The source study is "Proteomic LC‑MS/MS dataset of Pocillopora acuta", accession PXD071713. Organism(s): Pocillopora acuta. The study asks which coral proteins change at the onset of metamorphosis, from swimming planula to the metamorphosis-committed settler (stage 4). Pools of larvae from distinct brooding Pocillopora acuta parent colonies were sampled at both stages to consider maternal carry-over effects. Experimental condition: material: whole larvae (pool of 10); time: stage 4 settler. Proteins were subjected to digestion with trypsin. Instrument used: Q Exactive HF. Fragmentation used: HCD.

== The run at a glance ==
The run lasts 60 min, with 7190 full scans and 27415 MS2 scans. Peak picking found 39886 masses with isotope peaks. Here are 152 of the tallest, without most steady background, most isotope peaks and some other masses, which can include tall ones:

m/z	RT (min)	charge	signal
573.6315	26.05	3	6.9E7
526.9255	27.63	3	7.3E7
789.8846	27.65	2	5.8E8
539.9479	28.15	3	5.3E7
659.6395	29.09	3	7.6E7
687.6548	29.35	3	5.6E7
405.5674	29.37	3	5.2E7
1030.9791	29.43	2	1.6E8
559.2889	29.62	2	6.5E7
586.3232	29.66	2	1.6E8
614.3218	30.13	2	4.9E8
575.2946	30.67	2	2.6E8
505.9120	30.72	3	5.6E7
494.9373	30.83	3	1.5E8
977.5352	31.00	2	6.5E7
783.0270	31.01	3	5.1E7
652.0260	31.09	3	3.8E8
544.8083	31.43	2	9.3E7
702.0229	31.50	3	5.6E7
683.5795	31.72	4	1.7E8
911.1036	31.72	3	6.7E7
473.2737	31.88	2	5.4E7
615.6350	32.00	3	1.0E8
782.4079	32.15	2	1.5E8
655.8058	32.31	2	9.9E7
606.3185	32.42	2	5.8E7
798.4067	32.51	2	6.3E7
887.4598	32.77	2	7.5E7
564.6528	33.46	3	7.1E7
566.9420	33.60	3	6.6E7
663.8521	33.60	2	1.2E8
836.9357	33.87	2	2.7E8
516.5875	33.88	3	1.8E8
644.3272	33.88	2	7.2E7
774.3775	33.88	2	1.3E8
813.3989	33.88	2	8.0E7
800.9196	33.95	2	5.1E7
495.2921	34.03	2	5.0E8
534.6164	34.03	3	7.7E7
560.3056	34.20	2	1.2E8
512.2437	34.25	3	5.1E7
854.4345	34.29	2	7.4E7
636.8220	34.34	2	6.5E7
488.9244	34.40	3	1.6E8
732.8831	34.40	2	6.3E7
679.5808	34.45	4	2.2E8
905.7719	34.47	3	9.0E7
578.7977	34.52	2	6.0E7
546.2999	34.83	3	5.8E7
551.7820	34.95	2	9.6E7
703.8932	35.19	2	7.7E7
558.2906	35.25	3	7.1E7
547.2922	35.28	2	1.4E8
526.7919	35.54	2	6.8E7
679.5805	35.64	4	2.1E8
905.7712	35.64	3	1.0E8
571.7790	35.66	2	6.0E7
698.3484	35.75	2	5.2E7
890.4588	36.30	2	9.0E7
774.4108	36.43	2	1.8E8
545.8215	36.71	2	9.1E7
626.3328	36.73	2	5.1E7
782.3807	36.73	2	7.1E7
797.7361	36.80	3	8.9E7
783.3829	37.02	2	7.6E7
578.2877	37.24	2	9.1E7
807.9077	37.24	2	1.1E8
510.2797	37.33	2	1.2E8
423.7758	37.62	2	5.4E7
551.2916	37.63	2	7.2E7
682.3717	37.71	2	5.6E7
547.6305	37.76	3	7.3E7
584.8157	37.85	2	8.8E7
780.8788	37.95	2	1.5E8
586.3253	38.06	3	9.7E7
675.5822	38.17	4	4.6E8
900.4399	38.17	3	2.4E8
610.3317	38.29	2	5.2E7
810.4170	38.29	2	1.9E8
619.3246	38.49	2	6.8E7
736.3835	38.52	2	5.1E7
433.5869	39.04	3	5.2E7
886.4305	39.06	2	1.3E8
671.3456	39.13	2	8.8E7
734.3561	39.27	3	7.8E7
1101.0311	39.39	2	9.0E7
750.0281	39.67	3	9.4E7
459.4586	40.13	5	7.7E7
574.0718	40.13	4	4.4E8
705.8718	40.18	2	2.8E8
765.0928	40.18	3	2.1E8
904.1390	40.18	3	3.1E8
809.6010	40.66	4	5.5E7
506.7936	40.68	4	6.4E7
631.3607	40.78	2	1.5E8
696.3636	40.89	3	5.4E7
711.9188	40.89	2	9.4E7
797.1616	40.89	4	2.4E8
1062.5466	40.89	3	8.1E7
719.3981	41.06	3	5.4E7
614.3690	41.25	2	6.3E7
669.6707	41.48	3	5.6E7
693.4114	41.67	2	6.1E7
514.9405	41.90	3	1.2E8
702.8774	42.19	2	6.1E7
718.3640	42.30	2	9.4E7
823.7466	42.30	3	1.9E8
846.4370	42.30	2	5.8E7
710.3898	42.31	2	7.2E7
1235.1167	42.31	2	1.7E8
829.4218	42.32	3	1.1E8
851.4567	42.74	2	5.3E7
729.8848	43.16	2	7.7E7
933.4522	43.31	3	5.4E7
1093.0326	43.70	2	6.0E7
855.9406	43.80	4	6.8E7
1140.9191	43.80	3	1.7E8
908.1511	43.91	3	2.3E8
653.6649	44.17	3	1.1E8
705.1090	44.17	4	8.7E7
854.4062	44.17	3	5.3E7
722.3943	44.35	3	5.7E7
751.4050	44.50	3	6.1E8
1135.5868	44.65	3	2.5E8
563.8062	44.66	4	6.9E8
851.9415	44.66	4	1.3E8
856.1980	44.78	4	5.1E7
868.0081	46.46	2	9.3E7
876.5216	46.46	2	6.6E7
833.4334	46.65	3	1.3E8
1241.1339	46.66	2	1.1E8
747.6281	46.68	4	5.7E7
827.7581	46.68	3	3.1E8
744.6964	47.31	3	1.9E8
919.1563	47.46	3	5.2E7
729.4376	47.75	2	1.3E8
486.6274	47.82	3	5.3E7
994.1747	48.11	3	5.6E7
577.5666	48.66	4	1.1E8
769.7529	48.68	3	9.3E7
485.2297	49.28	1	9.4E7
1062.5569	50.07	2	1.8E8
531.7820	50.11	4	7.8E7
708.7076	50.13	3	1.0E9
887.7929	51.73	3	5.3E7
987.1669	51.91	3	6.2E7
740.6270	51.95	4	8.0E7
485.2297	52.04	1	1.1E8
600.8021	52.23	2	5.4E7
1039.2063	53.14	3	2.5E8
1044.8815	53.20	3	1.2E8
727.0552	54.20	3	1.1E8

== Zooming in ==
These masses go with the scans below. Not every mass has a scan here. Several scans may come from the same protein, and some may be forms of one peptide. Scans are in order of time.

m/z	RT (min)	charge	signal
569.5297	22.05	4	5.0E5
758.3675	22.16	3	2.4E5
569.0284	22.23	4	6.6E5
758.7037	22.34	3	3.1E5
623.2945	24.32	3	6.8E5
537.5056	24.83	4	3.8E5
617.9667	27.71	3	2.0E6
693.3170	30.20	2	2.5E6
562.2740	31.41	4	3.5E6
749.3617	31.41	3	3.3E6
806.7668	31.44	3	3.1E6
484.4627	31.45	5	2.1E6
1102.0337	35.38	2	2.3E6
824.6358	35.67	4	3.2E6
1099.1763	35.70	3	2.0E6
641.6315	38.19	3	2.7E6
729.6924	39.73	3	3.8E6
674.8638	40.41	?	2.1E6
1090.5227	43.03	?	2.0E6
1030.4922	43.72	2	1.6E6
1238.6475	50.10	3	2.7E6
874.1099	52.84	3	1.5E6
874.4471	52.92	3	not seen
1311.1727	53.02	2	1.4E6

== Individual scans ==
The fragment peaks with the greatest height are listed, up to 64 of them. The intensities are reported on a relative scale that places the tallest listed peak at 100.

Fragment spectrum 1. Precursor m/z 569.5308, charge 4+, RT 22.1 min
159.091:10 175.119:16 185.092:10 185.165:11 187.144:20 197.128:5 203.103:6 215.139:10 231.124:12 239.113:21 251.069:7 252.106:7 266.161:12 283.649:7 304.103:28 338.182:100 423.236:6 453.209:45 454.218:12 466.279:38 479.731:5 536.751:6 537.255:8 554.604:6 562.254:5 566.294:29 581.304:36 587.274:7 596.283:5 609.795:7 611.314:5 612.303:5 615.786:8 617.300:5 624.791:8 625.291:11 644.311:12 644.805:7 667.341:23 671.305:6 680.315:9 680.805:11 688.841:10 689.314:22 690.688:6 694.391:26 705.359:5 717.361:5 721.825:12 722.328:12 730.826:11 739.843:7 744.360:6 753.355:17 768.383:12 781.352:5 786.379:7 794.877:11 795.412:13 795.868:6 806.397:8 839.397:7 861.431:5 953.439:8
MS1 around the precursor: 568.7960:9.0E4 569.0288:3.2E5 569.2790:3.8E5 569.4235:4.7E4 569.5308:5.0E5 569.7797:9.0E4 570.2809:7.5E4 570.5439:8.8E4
Fragment annotation: y1 = 175.119 | y2 = 338.182 | y3 = 453.209 | y4 = 566.294 | y4 2+ = 283.649 | y5 = 667.341 | y6 = 768.383 | b2 = 266.161 | b10 2+ = 609.795 | b12 2+ = 688.841 | b13 2+ = 753.355 | y11-H2O 2+ = 644.805 | b12-NH3 2+ = 680.315 | b13-H2O 2+ = 744.360 | b14-H2O 2+ = 794.877 | HTLA internal = 423.236 | imm. W = 159.091
Potential peptides:
* KHTLAWTEHNTGETTLDYR via the M+2 peak	99%
Source protein: Succinate dehydrogenase [ubiquinone] flavoprotein subunit, mitochondrial (PMEA_00020687, A0AAU9XDG7, Pocillopora meandrina)

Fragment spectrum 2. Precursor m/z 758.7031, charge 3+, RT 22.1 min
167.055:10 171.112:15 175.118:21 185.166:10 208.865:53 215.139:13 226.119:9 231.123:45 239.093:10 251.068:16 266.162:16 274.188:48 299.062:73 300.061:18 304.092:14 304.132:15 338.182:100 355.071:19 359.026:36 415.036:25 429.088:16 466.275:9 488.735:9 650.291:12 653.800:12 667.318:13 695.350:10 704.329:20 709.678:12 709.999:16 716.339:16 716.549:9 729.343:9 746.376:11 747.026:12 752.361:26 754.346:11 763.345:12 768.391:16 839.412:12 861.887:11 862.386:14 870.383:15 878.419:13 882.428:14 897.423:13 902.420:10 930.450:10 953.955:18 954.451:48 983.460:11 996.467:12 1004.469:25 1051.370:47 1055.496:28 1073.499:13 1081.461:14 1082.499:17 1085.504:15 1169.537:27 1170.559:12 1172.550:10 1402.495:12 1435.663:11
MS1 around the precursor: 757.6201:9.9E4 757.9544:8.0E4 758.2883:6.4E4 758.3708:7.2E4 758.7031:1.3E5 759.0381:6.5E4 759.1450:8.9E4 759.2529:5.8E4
Fragment annotation: y1 = 175.118 | y2 = 338.182 | y6 = 768.391 | y7 = 897.423 | y8 = 954.451 | y9 = 1055.496 | y10 = 1169.537 | y11 2+ = 653.800 | y12 = 1435.663 | y14 2+ = 861.887 | y16 2+ = 953.955 | y17 2+ = 1004.469 | b2 = 266.162 | b16-NH3 2+ = 902.420 | p-H2O 3+ = 752.361 | y14 2+ isotope = 862.386
Potential peptides:
* KHTLAWTEHNTGETTLDYR via the M+1 peak	99%
Source protein: Succinate dehydrogenase [ubiquinone] flavoprotein subunit, mitochondrial (PMEA_00020687, A0AAU9XDG7, Pocillopora meandrina)

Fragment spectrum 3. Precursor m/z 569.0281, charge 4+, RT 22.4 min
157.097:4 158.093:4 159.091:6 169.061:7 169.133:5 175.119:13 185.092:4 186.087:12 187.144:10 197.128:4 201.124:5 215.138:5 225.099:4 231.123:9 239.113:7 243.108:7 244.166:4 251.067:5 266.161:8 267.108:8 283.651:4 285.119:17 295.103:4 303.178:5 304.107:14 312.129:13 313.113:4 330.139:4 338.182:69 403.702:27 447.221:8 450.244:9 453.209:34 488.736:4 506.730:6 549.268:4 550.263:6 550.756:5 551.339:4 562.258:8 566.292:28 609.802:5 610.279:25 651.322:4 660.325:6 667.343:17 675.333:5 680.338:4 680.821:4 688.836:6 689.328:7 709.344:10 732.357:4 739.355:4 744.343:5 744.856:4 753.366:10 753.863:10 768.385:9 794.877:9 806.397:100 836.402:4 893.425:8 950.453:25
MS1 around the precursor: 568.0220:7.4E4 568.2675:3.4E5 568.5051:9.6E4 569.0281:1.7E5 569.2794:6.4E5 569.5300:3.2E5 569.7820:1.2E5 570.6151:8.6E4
Fragment annotation: y1 = 175.119 | y2 = 338.182 | y3 = 453.209 | y4 = 566.292 | y4 2+ = 283.651 | y5 = 667.343 | y6 = 768.385 | b2 = 266.161 | b5 = 551.339 | b10 2+ = 609.802 | b11 2+ = 660.325 | b12 2+ = 688.836 | b13 2+ = 753.366 | y1-NH3 = 158.093 | y4-NH3 = 549.268 | b11-H2O 2+ = 651.322 | b13-H2O 2+ = 744.343 | b13-NH3 2+ = 744.856 | b14-H2O 2+ = 794.877 | imm. W = 159.091 | b13 2+ isotope = 753.863
Potential peptides:
* KHTLAWTEHNTGETTLDYR	99%
Source protein: Succinate dehydrogenase [ubiquinone] flavoprotein subunit, mitochondrial (PMEA_00020687, A0AAU9XDG7, Pocillopora meandrina)

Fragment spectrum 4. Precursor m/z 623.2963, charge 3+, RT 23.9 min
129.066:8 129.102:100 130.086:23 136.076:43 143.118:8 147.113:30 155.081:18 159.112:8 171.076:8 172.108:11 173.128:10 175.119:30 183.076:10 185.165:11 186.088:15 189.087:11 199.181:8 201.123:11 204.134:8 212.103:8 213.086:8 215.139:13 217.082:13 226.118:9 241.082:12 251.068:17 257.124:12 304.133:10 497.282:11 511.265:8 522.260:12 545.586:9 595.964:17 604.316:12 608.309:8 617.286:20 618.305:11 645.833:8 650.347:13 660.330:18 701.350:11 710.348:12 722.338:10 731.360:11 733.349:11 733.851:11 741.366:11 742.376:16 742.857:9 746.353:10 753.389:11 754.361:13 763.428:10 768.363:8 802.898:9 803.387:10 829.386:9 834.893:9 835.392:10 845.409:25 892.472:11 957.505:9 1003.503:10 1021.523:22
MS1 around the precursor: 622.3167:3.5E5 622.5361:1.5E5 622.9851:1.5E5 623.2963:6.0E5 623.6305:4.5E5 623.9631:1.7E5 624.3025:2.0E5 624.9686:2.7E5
Fragment annotation: y1 = 147.113 | y4 = 522.260 | y5 = 650.347 | y7 = 892.472 | y8 = 1021.523 | y8 2+ = 511.265 | y10 2+ = 604.316 | y14 2+ = 834.893 | b3 = 257.124 | y1-H2O = 129.102 | y1-NH3 = 130.086 | y8-H2O = 1003.503 | y12-H2O 2+ = 733.349 | y14-CH4SO 2+ = 802.898 | b2-NH3 = 183.076 | a2 = 172.108 | p-H2O 3+ = 617.286 | y12-H2O 2+ isotope = 733.851 | y14 2+ isotope = 835.392
Potential peptides:
* QAGQEM[Oxidation]SVEEIKDM[Oxidation]IK	99%
Source protein: EF-hand domain-containing protein (pdam_00014567, A0A3M6TPH9, Pocillopora damicornis)

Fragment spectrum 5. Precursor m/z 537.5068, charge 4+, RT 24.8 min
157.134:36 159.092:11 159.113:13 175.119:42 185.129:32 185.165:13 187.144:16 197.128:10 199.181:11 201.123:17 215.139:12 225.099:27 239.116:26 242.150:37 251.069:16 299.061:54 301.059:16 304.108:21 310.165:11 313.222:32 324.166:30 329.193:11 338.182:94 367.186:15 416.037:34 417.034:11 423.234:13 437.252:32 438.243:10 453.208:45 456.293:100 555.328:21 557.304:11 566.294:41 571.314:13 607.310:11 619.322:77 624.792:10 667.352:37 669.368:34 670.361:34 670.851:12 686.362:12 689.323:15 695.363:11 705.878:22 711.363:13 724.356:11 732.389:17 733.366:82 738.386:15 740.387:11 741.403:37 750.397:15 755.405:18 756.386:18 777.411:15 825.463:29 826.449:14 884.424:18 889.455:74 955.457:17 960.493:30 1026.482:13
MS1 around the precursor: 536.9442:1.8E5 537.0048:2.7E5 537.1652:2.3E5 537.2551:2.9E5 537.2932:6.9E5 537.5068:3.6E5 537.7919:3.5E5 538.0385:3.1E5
Fragment annotation: y1 = 175.119 | y2 = 338.182 | y3 = 453.208 | y4 = 566.294 | y5 = 667.352 | b2 = 239.116 | b4 = 423.234 | b11 2+ = 624.792 | b12 2+ = 689.323 | imm. W = 159.092
Potential peptides:
* HTLAWTEHNTGETTLDYR via the M+2 peak	99%
Source protein: Succinate dehydrogenase [ubiquinone] flavoprotein subunit, mitochondrial (PMEA_00020687, A0AAU9XDG7, Pocillopora meandrina)

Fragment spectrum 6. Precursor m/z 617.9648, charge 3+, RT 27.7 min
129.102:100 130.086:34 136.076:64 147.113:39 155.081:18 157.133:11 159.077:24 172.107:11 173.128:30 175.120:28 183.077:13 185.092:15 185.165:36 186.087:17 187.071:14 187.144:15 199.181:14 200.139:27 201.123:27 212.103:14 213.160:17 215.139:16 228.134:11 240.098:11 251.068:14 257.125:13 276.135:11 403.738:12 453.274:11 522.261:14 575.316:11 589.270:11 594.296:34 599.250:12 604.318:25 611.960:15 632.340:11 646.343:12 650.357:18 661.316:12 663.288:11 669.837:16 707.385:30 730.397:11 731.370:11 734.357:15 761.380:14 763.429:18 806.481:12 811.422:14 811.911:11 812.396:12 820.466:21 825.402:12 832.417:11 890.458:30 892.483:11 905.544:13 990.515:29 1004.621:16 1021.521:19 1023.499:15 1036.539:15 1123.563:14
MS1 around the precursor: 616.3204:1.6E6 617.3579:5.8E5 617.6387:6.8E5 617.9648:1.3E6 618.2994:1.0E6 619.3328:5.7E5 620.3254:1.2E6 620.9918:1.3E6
Relative to scan 4, this peptide measures about 15.99 Da lighter. The peaks in common include scan 4's b3, y1, y4, y5, y7, y8 and y10 2+.
Fragment annotation: y1 = 147.113 | y4 = 522.261 | y5 = 650.357 | y7 = 892.483 | y8 = 1021.521 | y10 2+ = 604.318 | y11 2+ = 669.837 | y12 2+ = 734.357 | b3 = 257.125 | y1-H2O = 129.102 | y1-NH3 = 130.086 | y5-H2O = 632.340 | y11-NH3 2+ = 661.316 | b2-NH3 = 183.077 | b3-NH3 = 240.098 | a2 = 172.107 | p-H2O 3+ = 611.960
Potential peptides:
* QAGQEMSVEEIKDM[Oxidation]IK	99%
Source protein: EF-hand domain-containing protein (pdam_00014567, A0A3M6TPH9, Pocillopora damicornis)

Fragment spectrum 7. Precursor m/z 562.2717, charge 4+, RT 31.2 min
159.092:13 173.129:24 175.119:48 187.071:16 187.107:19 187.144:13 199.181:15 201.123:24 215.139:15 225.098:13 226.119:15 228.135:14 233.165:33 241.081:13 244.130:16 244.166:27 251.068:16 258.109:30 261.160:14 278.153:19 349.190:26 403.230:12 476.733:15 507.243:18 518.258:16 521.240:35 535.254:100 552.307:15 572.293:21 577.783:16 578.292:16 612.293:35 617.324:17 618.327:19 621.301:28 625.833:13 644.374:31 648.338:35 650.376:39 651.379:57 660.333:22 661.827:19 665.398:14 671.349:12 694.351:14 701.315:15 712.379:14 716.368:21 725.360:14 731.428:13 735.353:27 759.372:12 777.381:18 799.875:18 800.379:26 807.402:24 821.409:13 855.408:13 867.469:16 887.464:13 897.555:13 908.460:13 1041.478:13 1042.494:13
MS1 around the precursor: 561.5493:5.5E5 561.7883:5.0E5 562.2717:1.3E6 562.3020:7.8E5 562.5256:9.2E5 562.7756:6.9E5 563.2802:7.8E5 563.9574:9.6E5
Fragment annotation: y2 = 278.153 | y3 = 349.190 | y5 = 535.254 | y6 = 648.338 | y7 = 777.381 | b2 = 261.160 | b5 = 618.327 | b9 = 1041.478 | b9 2+ = 521.240 | b10 2+ = 577.783 | b11 2+ = 621.301 | b13 2+ = 735.353 | b14 2+ = 799.875 | y7-H2O = 759.372 | b4-NH3 2+ = 244.130 | b11-H2O 2+ = 612.293 | b12-H2O 2+ = 661.827 | a2 = 233.165 | GEA internal = 258.109 | b14 2+ isotope = 800.379
Potential peptides:
* LFDKNNDGHISVEELGEAMK	99%
Source protein: EF-hand domain-containing protein (pdam_00014567, A0A3M6TPH9, Pocillopora damicornis)

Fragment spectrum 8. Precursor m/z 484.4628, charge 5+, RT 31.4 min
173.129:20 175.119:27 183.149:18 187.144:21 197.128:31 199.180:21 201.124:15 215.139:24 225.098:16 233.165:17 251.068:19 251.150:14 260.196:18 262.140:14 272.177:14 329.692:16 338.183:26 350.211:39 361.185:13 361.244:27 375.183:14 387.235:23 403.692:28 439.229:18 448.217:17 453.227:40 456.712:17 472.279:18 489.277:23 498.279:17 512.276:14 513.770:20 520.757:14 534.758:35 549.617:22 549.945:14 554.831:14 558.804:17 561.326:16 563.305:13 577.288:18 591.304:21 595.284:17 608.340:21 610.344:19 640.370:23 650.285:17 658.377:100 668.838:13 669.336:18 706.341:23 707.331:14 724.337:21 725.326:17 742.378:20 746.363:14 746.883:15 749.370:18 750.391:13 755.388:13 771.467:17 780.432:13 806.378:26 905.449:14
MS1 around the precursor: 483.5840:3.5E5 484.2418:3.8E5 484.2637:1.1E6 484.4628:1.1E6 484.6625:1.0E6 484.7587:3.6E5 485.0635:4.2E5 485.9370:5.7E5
Fragment annotation: y2 = 260.196 | y3 = 361.244 | y5 = 561.326 | y6 = 658.377 | y6 2+ = 329.692 | y7 = 771.467 | y9 2+ = 498.279 | b8 = 806.378 | b8 2+ = 403.692 | b9 = 905.449 | b9 2+ = 453.227 | b10 2+ = 534.758 | b11 2+ = 591.304 | b14 2+ = 755.388 | b15 3+ = 549.617 | y4-H2O = 472.279 | y6-H2O = 640.370 | y9-H2O 2+ = 489.277 | y11-NH3 2+ = 610.344 | LSH internal = 338.183
Potential peptides:
* GVGPDKDHVYLQLSHLPAETLK via the M+1 peak	99%
Source protein: Succinate dehydrogenase [ubiquinone] flavoprotein subunit, mitochondrial (PMEA_00020687, A0AAU9XDG7, Pocillopora meandrina)

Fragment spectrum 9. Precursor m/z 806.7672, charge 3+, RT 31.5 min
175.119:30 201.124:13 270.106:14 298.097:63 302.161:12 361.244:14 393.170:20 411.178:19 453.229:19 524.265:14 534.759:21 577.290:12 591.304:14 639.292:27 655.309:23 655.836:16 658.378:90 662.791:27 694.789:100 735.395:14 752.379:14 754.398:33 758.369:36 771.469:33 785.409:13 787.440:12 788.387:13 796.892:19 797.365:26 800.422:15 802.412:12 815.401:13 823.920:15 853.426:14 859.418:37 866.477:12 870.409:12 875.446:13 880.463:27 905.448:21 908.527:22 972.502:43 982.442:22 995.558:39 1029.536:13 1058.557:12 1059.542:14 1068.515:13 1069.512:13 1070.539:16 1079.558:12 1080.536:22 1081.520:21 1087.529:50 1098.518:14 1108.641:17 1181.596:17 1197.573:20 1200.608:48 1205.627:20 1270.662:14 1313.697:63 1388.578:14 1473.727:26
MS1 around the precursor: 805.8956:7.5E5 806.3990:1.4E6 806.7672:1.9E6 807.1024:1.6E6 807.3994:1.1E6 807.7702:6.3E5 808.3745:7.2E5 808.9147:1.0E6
Fragment annotation: y3 = 361.244 | y6 = 658.378 | y7 = 771.469 | y8 = 908.527 | y9 = 995.558 | y10 = 1108.641 | y19 3+ = 735.395 | b9 = 905.448 | b9 2+ = 453.229 | b10 = 1068.515 | b10 2+ = 534.759 | b11 = 1181.596 | b11 2+ = 591.304 | b15 2+ = 823.920 | b16 2+ = 880.463 | b20 2+ = 1079.558 | y15-NH3 2+ = 866.477 | b15-NH3 2+ = 815.401 | b20-H2O 2+ = 1070.539 | p-H2O 3+ = 800.422 | b10 isotope = 1069.512
Potential peptides:
* GVGPDKDHVYLQLSHLPAETLK via the M+1 peak	90%
Source protein: Succinate dehydrogenase [ubiquinone] flavoprotein subunit, mitochondrial (PMEA_00020687, A0AAU9XDG7, Pocillopora meandrina)

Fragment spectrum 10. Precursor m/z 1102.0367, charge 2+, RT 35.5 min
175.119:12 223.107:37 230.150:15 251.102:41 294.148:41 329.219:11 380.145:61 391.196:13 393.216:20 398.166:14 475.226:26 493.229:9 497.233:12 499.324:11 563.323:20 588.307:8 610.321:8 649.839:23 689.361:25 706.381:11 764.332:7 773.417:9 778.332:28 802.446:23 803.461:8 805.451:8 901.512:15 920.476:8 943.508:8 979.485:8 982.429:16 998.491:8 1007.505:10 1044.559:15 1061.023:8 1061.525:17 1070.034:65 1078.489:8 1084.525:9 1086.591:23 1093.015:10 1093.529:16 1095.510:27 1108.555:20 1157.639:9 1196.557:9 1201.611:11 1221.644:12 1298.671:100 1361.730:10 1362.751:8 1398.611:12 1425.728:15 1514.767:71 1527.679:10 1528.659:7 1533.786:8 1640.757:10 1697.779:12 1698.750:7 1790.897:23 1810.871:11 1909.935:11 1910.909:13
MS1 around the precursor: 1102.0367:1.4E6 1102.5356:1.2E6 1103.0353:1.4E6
Fragment annotation: y2 = 294.148 | y3 = 393.216 | y5 = 563.323 | y7 = 805.451 | y8 = 920.476 | y9 = 1007.505 | y10 = 1108.555 | y11 = 1221.644 | y13 = 1425.728 | b3 = 391.196 | b7 = 778.332 | b9 = 982.429 | b10 = 1095.510 | b11 = 1196.557 | b13 = 1398.611 | b14 = 1527.679 | b14 2+ = 764.332 | b15 = 1640.757 | b16 = 1697.779 | b17 = 1810.871 | b18 = 1909.935 | y2-CH4SO = 230.150 | y3-CH4SO = 329.219 | y5-CH4SO = 499.324 | y9-CH4SO = 943.508 | y10-CH4SO = 1044.559 | y11-CH4SO = 1157.639 | y13-CH4SO = 1361.730 | y15-CH4SO = 1533.786 | b4-NH3 = 475.226 | b10-NH3 = 1078.489 | p-CH4SO 2+ = 1070.034 | p-H2O 2+ = 1093.015 | p-NH3 2+ = 1093.529
Potential peptides:
* KFDTNGDGFITSDELGLVM[Oxidation]K	99%
Source protein: EF-hand domain-containing protein (pdam_00014567, A0A3M6TPH9, Pocillopora damicornis)

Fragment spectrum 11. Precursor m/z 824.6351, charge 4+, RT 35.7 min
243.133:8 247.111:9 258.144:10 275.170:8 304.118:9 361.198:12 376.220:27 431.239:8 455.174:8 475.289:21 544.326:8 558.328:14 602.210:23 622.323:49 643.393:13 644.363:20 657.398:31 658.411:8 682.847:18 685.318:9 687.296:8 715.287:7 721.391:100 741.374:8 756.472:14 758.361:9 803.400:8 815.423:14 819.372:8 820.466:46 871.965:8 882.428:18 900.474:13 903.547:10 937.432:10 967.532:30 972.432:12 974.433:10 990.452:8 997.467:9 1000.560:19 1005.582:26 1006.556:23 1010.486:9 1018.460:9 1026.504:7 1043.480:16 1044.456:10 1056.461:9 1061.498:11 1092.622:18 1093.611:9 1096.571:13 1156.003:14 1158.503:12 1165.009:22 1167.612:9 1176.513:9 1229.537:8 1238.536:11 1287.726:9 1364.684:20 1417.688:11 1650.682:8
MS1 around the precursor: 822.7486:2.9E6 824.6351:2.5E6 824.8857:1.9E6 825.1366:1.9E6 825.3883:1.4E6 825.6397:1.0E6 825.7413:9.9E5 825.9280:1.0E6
Fragment annotation: y2 = 275.170 | y3 = 376.220 | y4 = 475.289 | y5 = 622.323 | y6 = 721.391 | y6 2+ = 361.198 | y7 = 820.466 | y8 = 967.532 | y9 = 1096.571 | y10 = 1167.612 | y12 = 1417.688 | y27 3+ = 1018.460 | b2 = 243.133 | b8 = 990.452 | b9 = 1061.498 | b10 = 1176.513 | b21 2+ = 1165.009 | b22 2+ = 1238.536 | y2-NH3 = 258.144 | y5-CH4SO = 558.328 | y6-CH4SO = 657.398 | b4-H2O = 455.174 | b5-H2O = 602.210 | b6-H2O = 715.287 | b8-H2O = 972.432 | b9-H2O = 1043.480 | b9-NH3 = 1044.456 | b10-H2O = 1158.503 | b18-H2O 2+ = 974.433 | b19-NH3 2+ = 1056.461 | b21-H2O 2+ = 1156.003 | b22-H2O 2+ = 1229.537 | VM[Oxidation] internal = 247.111
Potential peptides:
* EIDDM[Oxidation]IKEADTDSDGKVSYAEFVVM[Oxidation]VTQK	99%
Source protein: EF-hand domain-containing protein (pdam_00014567, A0A3M6TPH9, Pocillopora damicornis)

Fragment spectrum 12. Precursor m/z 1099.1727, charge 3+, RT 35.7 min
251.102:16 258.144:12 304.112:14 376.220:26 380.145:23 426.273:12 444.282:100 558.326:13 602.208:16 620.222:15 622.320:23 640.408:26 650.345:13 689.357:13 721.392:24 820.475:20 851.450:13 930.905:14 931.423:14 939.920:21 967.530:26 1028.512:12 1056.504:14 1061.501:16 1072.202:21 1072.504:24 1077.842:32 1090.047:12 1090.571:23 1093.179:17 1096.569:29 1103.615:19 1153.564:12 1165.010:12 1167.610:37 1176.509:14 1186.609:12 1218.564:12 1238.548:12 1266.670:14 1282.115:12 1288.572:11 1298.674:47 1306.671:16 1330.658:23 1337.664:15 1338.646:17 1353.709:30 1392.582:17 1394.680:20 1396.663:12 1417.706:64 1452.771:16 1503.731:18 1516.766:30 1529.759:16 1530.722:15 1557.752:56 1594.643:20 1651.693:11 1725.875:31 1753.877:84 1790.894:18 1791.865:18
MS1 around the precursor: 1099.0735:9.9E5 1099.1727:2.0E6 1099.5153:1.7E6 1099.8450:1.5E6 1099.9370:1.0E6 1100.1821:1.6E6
The same neutral mass as scan 11, in a different charge state and at about the same time. The peaks in common include that scan's y3, y5, y6, y7, y8, y9, y10 and y12.
Fragment annotation: y3 = 376.220 | y5 = 622.320 | y6 = 721.392 | y7 = 820.475 | y8 = 967.530 | y9 = 1096.569 | y10 = 1167.610 | y11 = 1330.658 | y12 = 1417.706 | y13 = 1516.766 | y15 2+ = 851.450 | y21 2+ = 1153.564 | y23 2+ = 1282.115 | y24 2+ = 1338.646 | b5 = 620.222 | b9 = 1061.501 | b10 = 1176.509 | b12 = 1392.582 | b14 = 1594.643 | b15 = 1651.693 | b17 2+ = 939.920 | b21 2+ = 1165.010 | b22 2+ = 1238.548 | y2-NH3 = 258.144 | y5-CH4SO = 558.326 | y10-CH4SO = 1103.615 | y11-CH4SO = 1266.670 | y12-CH4SO = 1353.709 | y13-CH4SO = 1452.771 | b5-H2O = 602.208 | b17-H2O 2+ = 930.905 | p-CH4SO 3+ = 1077.842 | p-H2O 3+ = 1093.179 | TDS internal = 304.112
Potential peptides:
* EIDDM[Oxidation]IKEADTDSDGKVSYAEFVVM[Oxidation]VTQK	90%
Source protein: EF-hand domain-containing protein (pdam_00014567, A0A3M6TPH9, Pocillopora damicornis)
Further peaks fit a co-eluting peptide: RIPVSVTC[Carbamidomethyl]NFYGYPVPTVK/2 at m/z 1099.08, with y4 = 444.282 | y6 = 640.408 | b11 = 1337.664 | b13 = 1557.752 | b15 = 1753.877

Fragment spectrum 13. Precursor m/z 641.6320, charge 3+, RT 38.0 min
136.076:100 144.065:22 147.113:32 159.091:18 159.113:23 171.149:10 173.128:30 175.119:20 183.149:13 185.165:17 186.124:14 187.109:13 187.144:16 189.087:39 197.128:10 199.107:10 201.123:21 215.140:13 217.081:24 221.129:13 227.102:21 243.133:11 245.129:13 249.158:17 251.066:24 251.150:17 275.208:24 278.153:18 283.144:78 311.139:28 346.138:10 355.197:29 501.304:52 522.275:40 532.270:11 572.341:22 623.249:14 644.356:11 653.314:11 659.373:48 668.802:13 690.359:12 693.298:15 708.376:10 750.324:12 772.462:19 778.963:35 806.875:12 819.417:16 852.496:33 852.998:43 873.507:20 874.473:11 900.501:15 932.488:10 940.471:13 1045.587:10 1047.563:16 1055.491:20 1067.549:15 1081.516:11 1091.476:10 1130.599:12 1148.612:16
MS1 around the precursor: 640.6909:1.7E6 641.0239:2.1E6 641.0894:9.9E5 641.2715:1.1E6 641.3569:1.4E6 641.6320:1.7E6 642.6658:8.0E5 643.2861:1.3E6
Fragment annotation: y1 = 147.113 | y2 = 278.153 | y4 = 522.275 | y5 = 653.314 | y8 = 940.471 | y9 = 1055.491 | y12 2+ = 668.802 | y14 2+ = 806.875 | b2 = 311.139 | a2 = 283.144 | imm. Y = 136.076
Potential peptides:
* FYLYSGHDSTVMPFMK	99%
Source protein: Acid phosphatase (PMEA_00018947, A0AAU9X7D0, Pocillopora meandrina)
Further peaks fit a co-eluting peptide: DTFGIRPLFTLSAPEKK/3 at m/z 640.69, with b2 = 217.081 | y2 = 275.208 | y4 = 501.304 | y5 = 572.341 | y6 = 659.373 | b6 = 690.359 | y8 = 873.507 | b9 = 1047.563 | b10 = 1148.612

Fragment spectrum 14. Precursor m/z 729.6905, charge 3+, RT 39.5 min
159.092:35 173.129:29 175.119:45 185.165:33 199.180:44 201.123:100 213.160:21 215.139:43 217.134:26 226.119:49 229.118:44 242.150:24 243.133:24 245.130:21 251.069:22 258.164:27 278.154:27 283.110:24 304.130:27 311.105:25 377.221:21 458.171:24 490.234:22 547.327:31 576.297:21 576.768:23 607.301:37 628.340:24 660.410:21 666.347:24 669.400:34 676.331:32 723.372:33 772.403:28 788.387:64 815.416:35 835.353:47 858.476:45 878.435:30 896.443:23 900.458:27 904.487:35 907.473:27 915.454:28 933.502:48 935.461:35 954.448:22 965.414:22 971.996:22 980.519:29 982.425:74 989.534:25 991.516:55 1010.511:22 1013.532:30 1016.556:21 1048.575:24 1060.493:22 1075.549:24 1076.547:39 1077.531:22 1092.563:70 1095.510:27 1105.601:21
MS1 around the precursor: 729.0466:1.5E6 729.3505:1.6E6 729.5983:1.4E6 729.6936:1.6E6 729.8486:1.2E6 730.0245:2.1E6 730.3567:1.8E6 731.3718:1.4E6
Relative to scan 10, the neutral mass is about 16.01 Da lighter. Recurring here: scan 10's b9 and b10. Shifted by that mass: scan 10's y5 to 547.327, y8 to 904.487, y9 to 991.516, y10 to 1092.563.
Fragment annotation: y2 = 278.154 | y3 = 377.221 | y5 = 547.327 | y6 = 660.410 | y8 = 904.487 | y9 = 991.516 | y10 = 1092.563 | b8 = 835.353 | b9 = 982.425 | b10 = 1095.510 | b2-H2O = 258.164
Potential peptides:
* KFDTNGDGFITSDELGLVMK	90%
Source protein: EF-hand domain-containing protein (pdam_00014567, A0A3M6TPH9, Pocillopora damicornis)

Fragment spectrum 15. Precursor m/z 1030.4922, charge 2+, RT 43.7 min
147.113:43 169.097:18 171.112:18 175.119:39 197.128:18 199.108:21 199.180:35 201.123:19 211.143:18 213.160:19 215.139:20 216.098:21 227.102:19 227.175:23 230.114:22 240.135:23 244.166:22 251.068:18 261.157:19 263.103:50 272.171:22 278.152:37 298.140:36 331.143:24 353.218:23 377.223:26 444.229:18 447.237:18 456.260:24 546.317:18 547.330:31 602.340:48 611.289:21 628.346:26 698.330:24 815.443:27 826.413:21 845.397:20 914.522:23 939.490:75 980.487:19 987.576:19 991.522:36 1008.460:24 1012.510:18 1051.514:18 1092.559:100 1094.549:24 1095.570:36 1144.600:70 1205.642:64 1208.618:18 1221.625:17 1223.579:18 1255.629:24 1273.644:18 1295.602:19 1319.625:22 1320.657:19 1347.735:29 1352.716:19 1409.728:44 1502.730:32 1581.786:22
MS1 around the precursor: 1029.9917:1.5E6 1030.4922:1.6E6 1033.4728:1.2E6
Fragment annotation: y1 = 147.113 | y2 = 278.152 | y3 = 377.223 | y5 = 547.330 | y9 = 991.522 | y10 = 1092.559 | y11 = 1205.642 | y12 = 1352.716 | y13 = 1409.728 | y15 = 1581.786 | b2 = 263.103
Potential peptides:
* FDTNGDGFITSDELGLVMK via the M+1 peak	90%
* FDTN[Deamidated]GDGFITSDELGLVMK	10%
A deamidated peptide is hard to tell from a heavier isotope of the unmodified one.
Source protein: EF-hand domain-containing protein (pdam_00014567, A0A3M6TPH9, Pocillopora damicornis)

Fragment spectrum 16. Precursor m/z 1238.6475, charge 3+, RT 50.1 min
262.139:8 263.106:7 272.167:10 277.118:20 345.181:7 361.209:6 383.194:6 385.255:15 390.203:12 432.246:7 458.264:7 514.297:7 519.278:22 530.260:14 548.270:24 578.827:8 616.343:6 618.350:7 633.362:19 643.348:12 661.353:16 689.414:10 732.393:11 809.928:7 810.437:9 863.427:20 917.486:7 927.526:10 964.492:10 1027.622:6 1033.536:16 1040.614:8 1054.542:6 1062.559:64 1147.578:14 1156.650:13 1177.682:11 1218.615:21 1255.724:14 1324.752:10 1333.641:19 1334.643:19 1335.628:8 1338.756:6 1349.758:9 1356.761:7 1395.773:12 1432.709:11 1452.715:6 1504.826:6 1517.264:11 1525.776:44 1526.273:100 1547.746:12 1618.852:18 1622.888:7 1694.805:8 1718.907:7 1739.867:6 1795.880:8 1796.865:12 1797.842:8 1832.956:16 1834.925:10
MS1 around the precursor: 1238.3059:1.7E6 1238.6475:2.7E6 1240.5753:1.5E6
Fragment annotation: none
Potential peptides: not identified

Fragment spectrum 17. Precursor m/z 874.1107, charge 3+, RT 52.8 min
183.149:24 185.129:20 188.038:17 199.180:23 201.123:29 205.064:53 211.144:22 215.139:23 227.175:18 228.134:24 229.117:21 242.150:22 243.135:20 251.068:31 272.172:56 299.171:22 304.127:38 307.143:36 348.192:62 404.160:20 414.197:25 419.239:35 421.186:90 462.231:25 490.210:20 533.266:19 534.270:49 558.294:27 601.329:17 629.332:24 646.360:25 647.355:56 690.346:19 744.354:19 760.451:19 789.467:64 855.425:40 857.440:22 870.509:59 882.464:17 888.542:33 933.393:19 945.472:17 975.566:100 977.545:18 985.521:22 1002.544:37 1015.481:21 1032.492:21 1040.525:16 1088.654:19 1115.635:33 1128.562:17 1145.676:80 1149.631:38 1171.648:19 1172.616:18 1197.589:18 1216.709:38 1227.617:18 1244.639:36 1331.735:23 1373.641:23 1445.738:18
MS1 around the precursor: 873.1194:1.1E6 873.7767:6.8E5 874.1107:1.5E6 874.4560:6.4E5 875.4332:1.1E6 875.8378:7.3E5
Fragment annotation: y2 = 307.143 | y3 = 421.186 | y4 = 534.270 | y5 = 647.355 | y6 = 760.451 | y8 = 1002.544 | y9 = 1115.635 | b2 = 205.064 | b3 = 304.127 | b4 = 490.210 | b9 = 1032.492 | y3-NH3 = 404.160 | y7-NH3 = 857.440 | y8-NH3 = 985.521 | y10-NH3 = 1227.617
Potential peptides:
* GM[Oxidation]VWNTDLVETLELQNLLINC[Carbamidomethyl]K via the M+1 peak	98%
Source protein: Succinate dehydrogenase [ubiquinone] flavoprotein subunit, mitochondrial (PMEA_00020687, A0AAU9XDG7, Pocillopora meandrina)

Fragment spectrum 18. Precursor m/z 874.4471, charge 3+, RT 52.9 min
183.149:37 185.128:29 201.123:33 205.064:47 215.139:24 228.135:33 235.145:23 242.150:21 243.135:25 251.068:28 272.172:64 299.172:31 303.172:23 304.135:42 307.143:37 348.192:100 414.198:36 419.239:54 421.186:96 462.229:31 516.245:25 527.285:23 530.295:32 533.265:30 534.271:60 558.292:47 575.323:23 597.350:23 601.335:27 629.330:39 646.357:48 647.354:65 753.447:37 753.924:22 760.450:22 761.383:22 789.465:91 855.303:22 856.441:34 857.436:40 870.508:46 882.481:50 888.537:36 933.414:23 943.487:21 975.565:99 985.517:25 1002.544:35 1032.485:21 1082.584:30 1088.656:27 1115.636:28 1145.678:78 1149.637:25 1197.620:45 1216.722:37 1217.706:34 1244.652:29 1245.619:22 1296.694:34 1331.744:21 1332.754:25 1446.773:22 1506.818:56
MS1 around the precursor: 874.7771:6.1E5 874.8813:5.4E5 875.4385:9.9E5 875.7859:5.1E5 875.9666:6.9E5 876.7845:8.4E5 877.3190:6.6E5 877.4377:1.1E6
Fragment annotation: y2 = 307.143 | y3 = 421.186 | y4 = 534.271 | y5 = 647.354 | y6 = 760.450 | y8 = 1002.544 | y9 = 1115.636 | y10 = 1244.652 | b2 = 205.064 | b3 = 304.135 | b8 = 933.414 | b9 = 1032.485 | y8-NH3 = 985.517
Potential peptides:
* GM[Oxidation]VWNTDLVETLELQNLLINC[Carbamidomethyl]K via the M+2 peak	99%
Source protein: Succinate dehydrogenase [ubiquinone] flavoprotein subunit, mitochondrial (PMEA_00020687, A0AAU9XDG7, Pocillopora meandrina)

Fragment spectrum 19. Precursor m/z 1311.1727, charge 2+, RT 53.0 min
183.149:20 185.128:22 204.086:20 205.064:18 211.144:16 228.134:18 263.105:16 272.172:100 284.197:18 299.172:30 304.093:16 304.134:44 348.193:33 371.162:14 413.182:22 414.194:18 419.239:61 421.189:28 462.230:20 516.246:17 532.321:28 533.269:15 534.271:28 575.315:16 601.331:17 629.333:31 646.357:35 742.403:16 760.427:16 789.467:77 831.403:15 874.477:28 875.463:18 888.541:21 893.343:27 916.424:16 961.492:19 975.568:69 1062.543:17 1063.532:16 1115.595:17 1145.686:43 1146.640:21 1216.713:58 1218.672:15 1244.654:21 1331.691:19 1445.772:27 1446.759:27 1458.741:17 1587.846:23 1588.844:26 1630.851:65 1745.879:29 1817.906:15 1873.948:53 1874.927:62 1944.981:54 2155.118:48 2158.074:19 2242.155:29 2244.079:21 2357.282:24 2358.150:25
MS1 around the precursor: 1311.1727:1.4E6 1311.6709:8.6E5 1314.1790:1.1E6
Fragment annotation: y3 = 421.189 | y4 = 534.271 | y6 = 760.427 | y7 = 874.477 | y10 = 1244.654 | y13 = 1587.846 | b2 = 205.064 | b3 = 304.134 | y13 isotope = 1588.844
Potential peptides:
* GM[Oxidation]VWNTDLVETLELQNLLINC[Carbamidomethyl]K via the M+2 peak	55%
* none of these	45%
Source protein: Succinate dehydrogenase [ubiquinone] flavoprotein subunit, mitochondrial (PMEA_00020687, A0AAU9XDG7, Pocillopora meandrina), if the peptide is right

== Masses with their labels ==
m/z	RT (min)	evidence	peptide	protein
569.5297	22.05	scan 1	KHTLAWTEHNTGETTLDYR via the M+2 peak	Succinate dehydrogenase [ubiquinone] flavoprotein subunit, mitochondrial (A0AAU9XDG7)
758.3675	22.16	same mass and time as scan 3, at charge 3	KHTLAWTEHNTGETTLDYR	Succinate dehydrogenase [ubiquinone] flavoprotein subunit, mitochondrial (A0AAU9XDG7)
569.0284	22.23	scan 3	KHTLAWTEHNTGETTLDYR	Succinate dehydrogenase [ubiquinone] flavoprotein subunit, mitochondrial (A0AAU9XDG7)
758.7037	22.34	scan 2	KHTLAWTEHNTGETTLDYR via the M+1 peak	Succinate dehydrogenase [ubiquinone] flavoprotein subunit, mitochondrial (A0AAU9XDG7)
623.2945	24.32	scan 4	QAGQEM[Oxidation]SVEEIKDM[Oxidation]IK	EF-hand domain-containing protein (A0A3M6TPH9)
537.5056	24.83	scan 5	HTLAWTEHNTGETTLDYR via the M+2 peak	Succinate dehydrogenase [ubiquinone] flavoprotein subunit, mitochondrial (A0AAU9XDG7)
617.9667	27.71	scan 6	QAGQEMSVEEIKDM[Oxidation]IK	EF-hand domain-containing protein (A0A3M6TPH9)
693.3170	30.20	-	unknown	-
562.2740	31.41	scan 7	LFDKNNDGHISVEELGEAMK	EF-hand domain-containing protein (A0A3M6TPH9)
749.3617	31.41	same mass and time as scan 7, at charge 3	LFDKNNDGHISVEELGEAMK	EF-hand domain-containing protein (A0A3M6TPH9)
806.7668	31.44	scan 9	GVGPDKDHVYLQLSHLPAETLK via the M+1 peak	Succinate dehydrogenase [ubiquinone] flavoprotein subunit, mitochondrial (A0AAU9XDG7)
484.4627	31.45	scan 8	GVGPDKDHVYLQLSHLPAETLK via the M+1 peak	Succinate dehydrogenase [ubiquinone] flavoprotein subunit, mitochondrial (A0AAU9XDG7)
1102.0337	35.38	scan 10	KFDTNGDGFITSDELGLVM[Oxidation]K	EF-hand domain-containing protein (A0A3M6TPH9)
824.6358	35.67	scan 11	EIDDM[Oxidation]IKEADTDSDGKVSYAEFVVM[Oxidation]VTQK	EF-hand domain-containing protein (A0A3M6TPH9)
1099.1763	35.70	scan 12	EIDDM[Oxidation]IKEADTDSDGKVSYAEFVVM[Oxidation]VTQK	EF-hand domain-containing protein (A0A3M6TPH9)
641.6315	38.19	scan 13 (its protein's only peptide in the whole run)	FYLYSGHDSTVMPFMK	Acid phosphatase (A0AAU9X7D0) (rests on one peptide)
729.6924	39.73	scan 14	KFDTNGDGFITSDELGLVMK	EF-hand domain-containing protein (A0A3M6TPH9)
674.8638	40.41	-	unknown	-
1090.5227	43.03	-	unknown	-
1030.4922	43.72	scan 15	FDTNGDGFITSDELGLVMK via the M+1 peak	EF-hand domain-containing protein (A0A3M6TPH9)
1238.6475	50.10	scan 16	unknown	-
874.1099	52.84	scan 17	GM[Oxidation]VWNTDLVETLELQNLLINC[Carbamidomethyl]K via the M+1 peak	Succinate dehydrogenase [ubiquinone] flavoprotein subunit, mitochondrial (A0AAU9XDG7)
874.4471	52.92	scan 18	GM[Oxidation]VWNTDLVETLELQNLLINC[Carbamidomethyl]K via the M+2 peak	Succinate dehydrogenase [ubiquinone] flavoprotein subunit, mitochondrial (A0AAU9XDG7)
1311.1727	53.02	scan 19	GM[Oxidation]VWNTDLVETLELQNLLINC[Carbamidomethyl]K via the M+2 peak (uncertain)	Succinate dehydrogenase [ubiquinone] flavoprotein subunit, mitochondrial (A0AAU9XDG7), if the peptide is right

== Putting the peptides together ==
- Scans 1, 2, 3, 5, 8, 9, 17 and 18: 4 peptides of Succinate dehydrogenase [ubiquinone] flavoprotein subunit, mitochondrial (PMEA_00020687, A0AAU9XDG7, Pocillopora meandrina). These scans cover residues 782-803, 981-1002 and 1050-1068 of its 1938 residues. Scan 19 may belong here too.
- Scans 4, 6, 7, 10, 11, 12, 14 and 15: 5 peptides of EF-hand domain-containing protein (pdam_00014567, A0A3M6TPH9, Pocillopora damicornis). These scans cover residues 19-54, 92-111 and 122-150 of its 152 residues.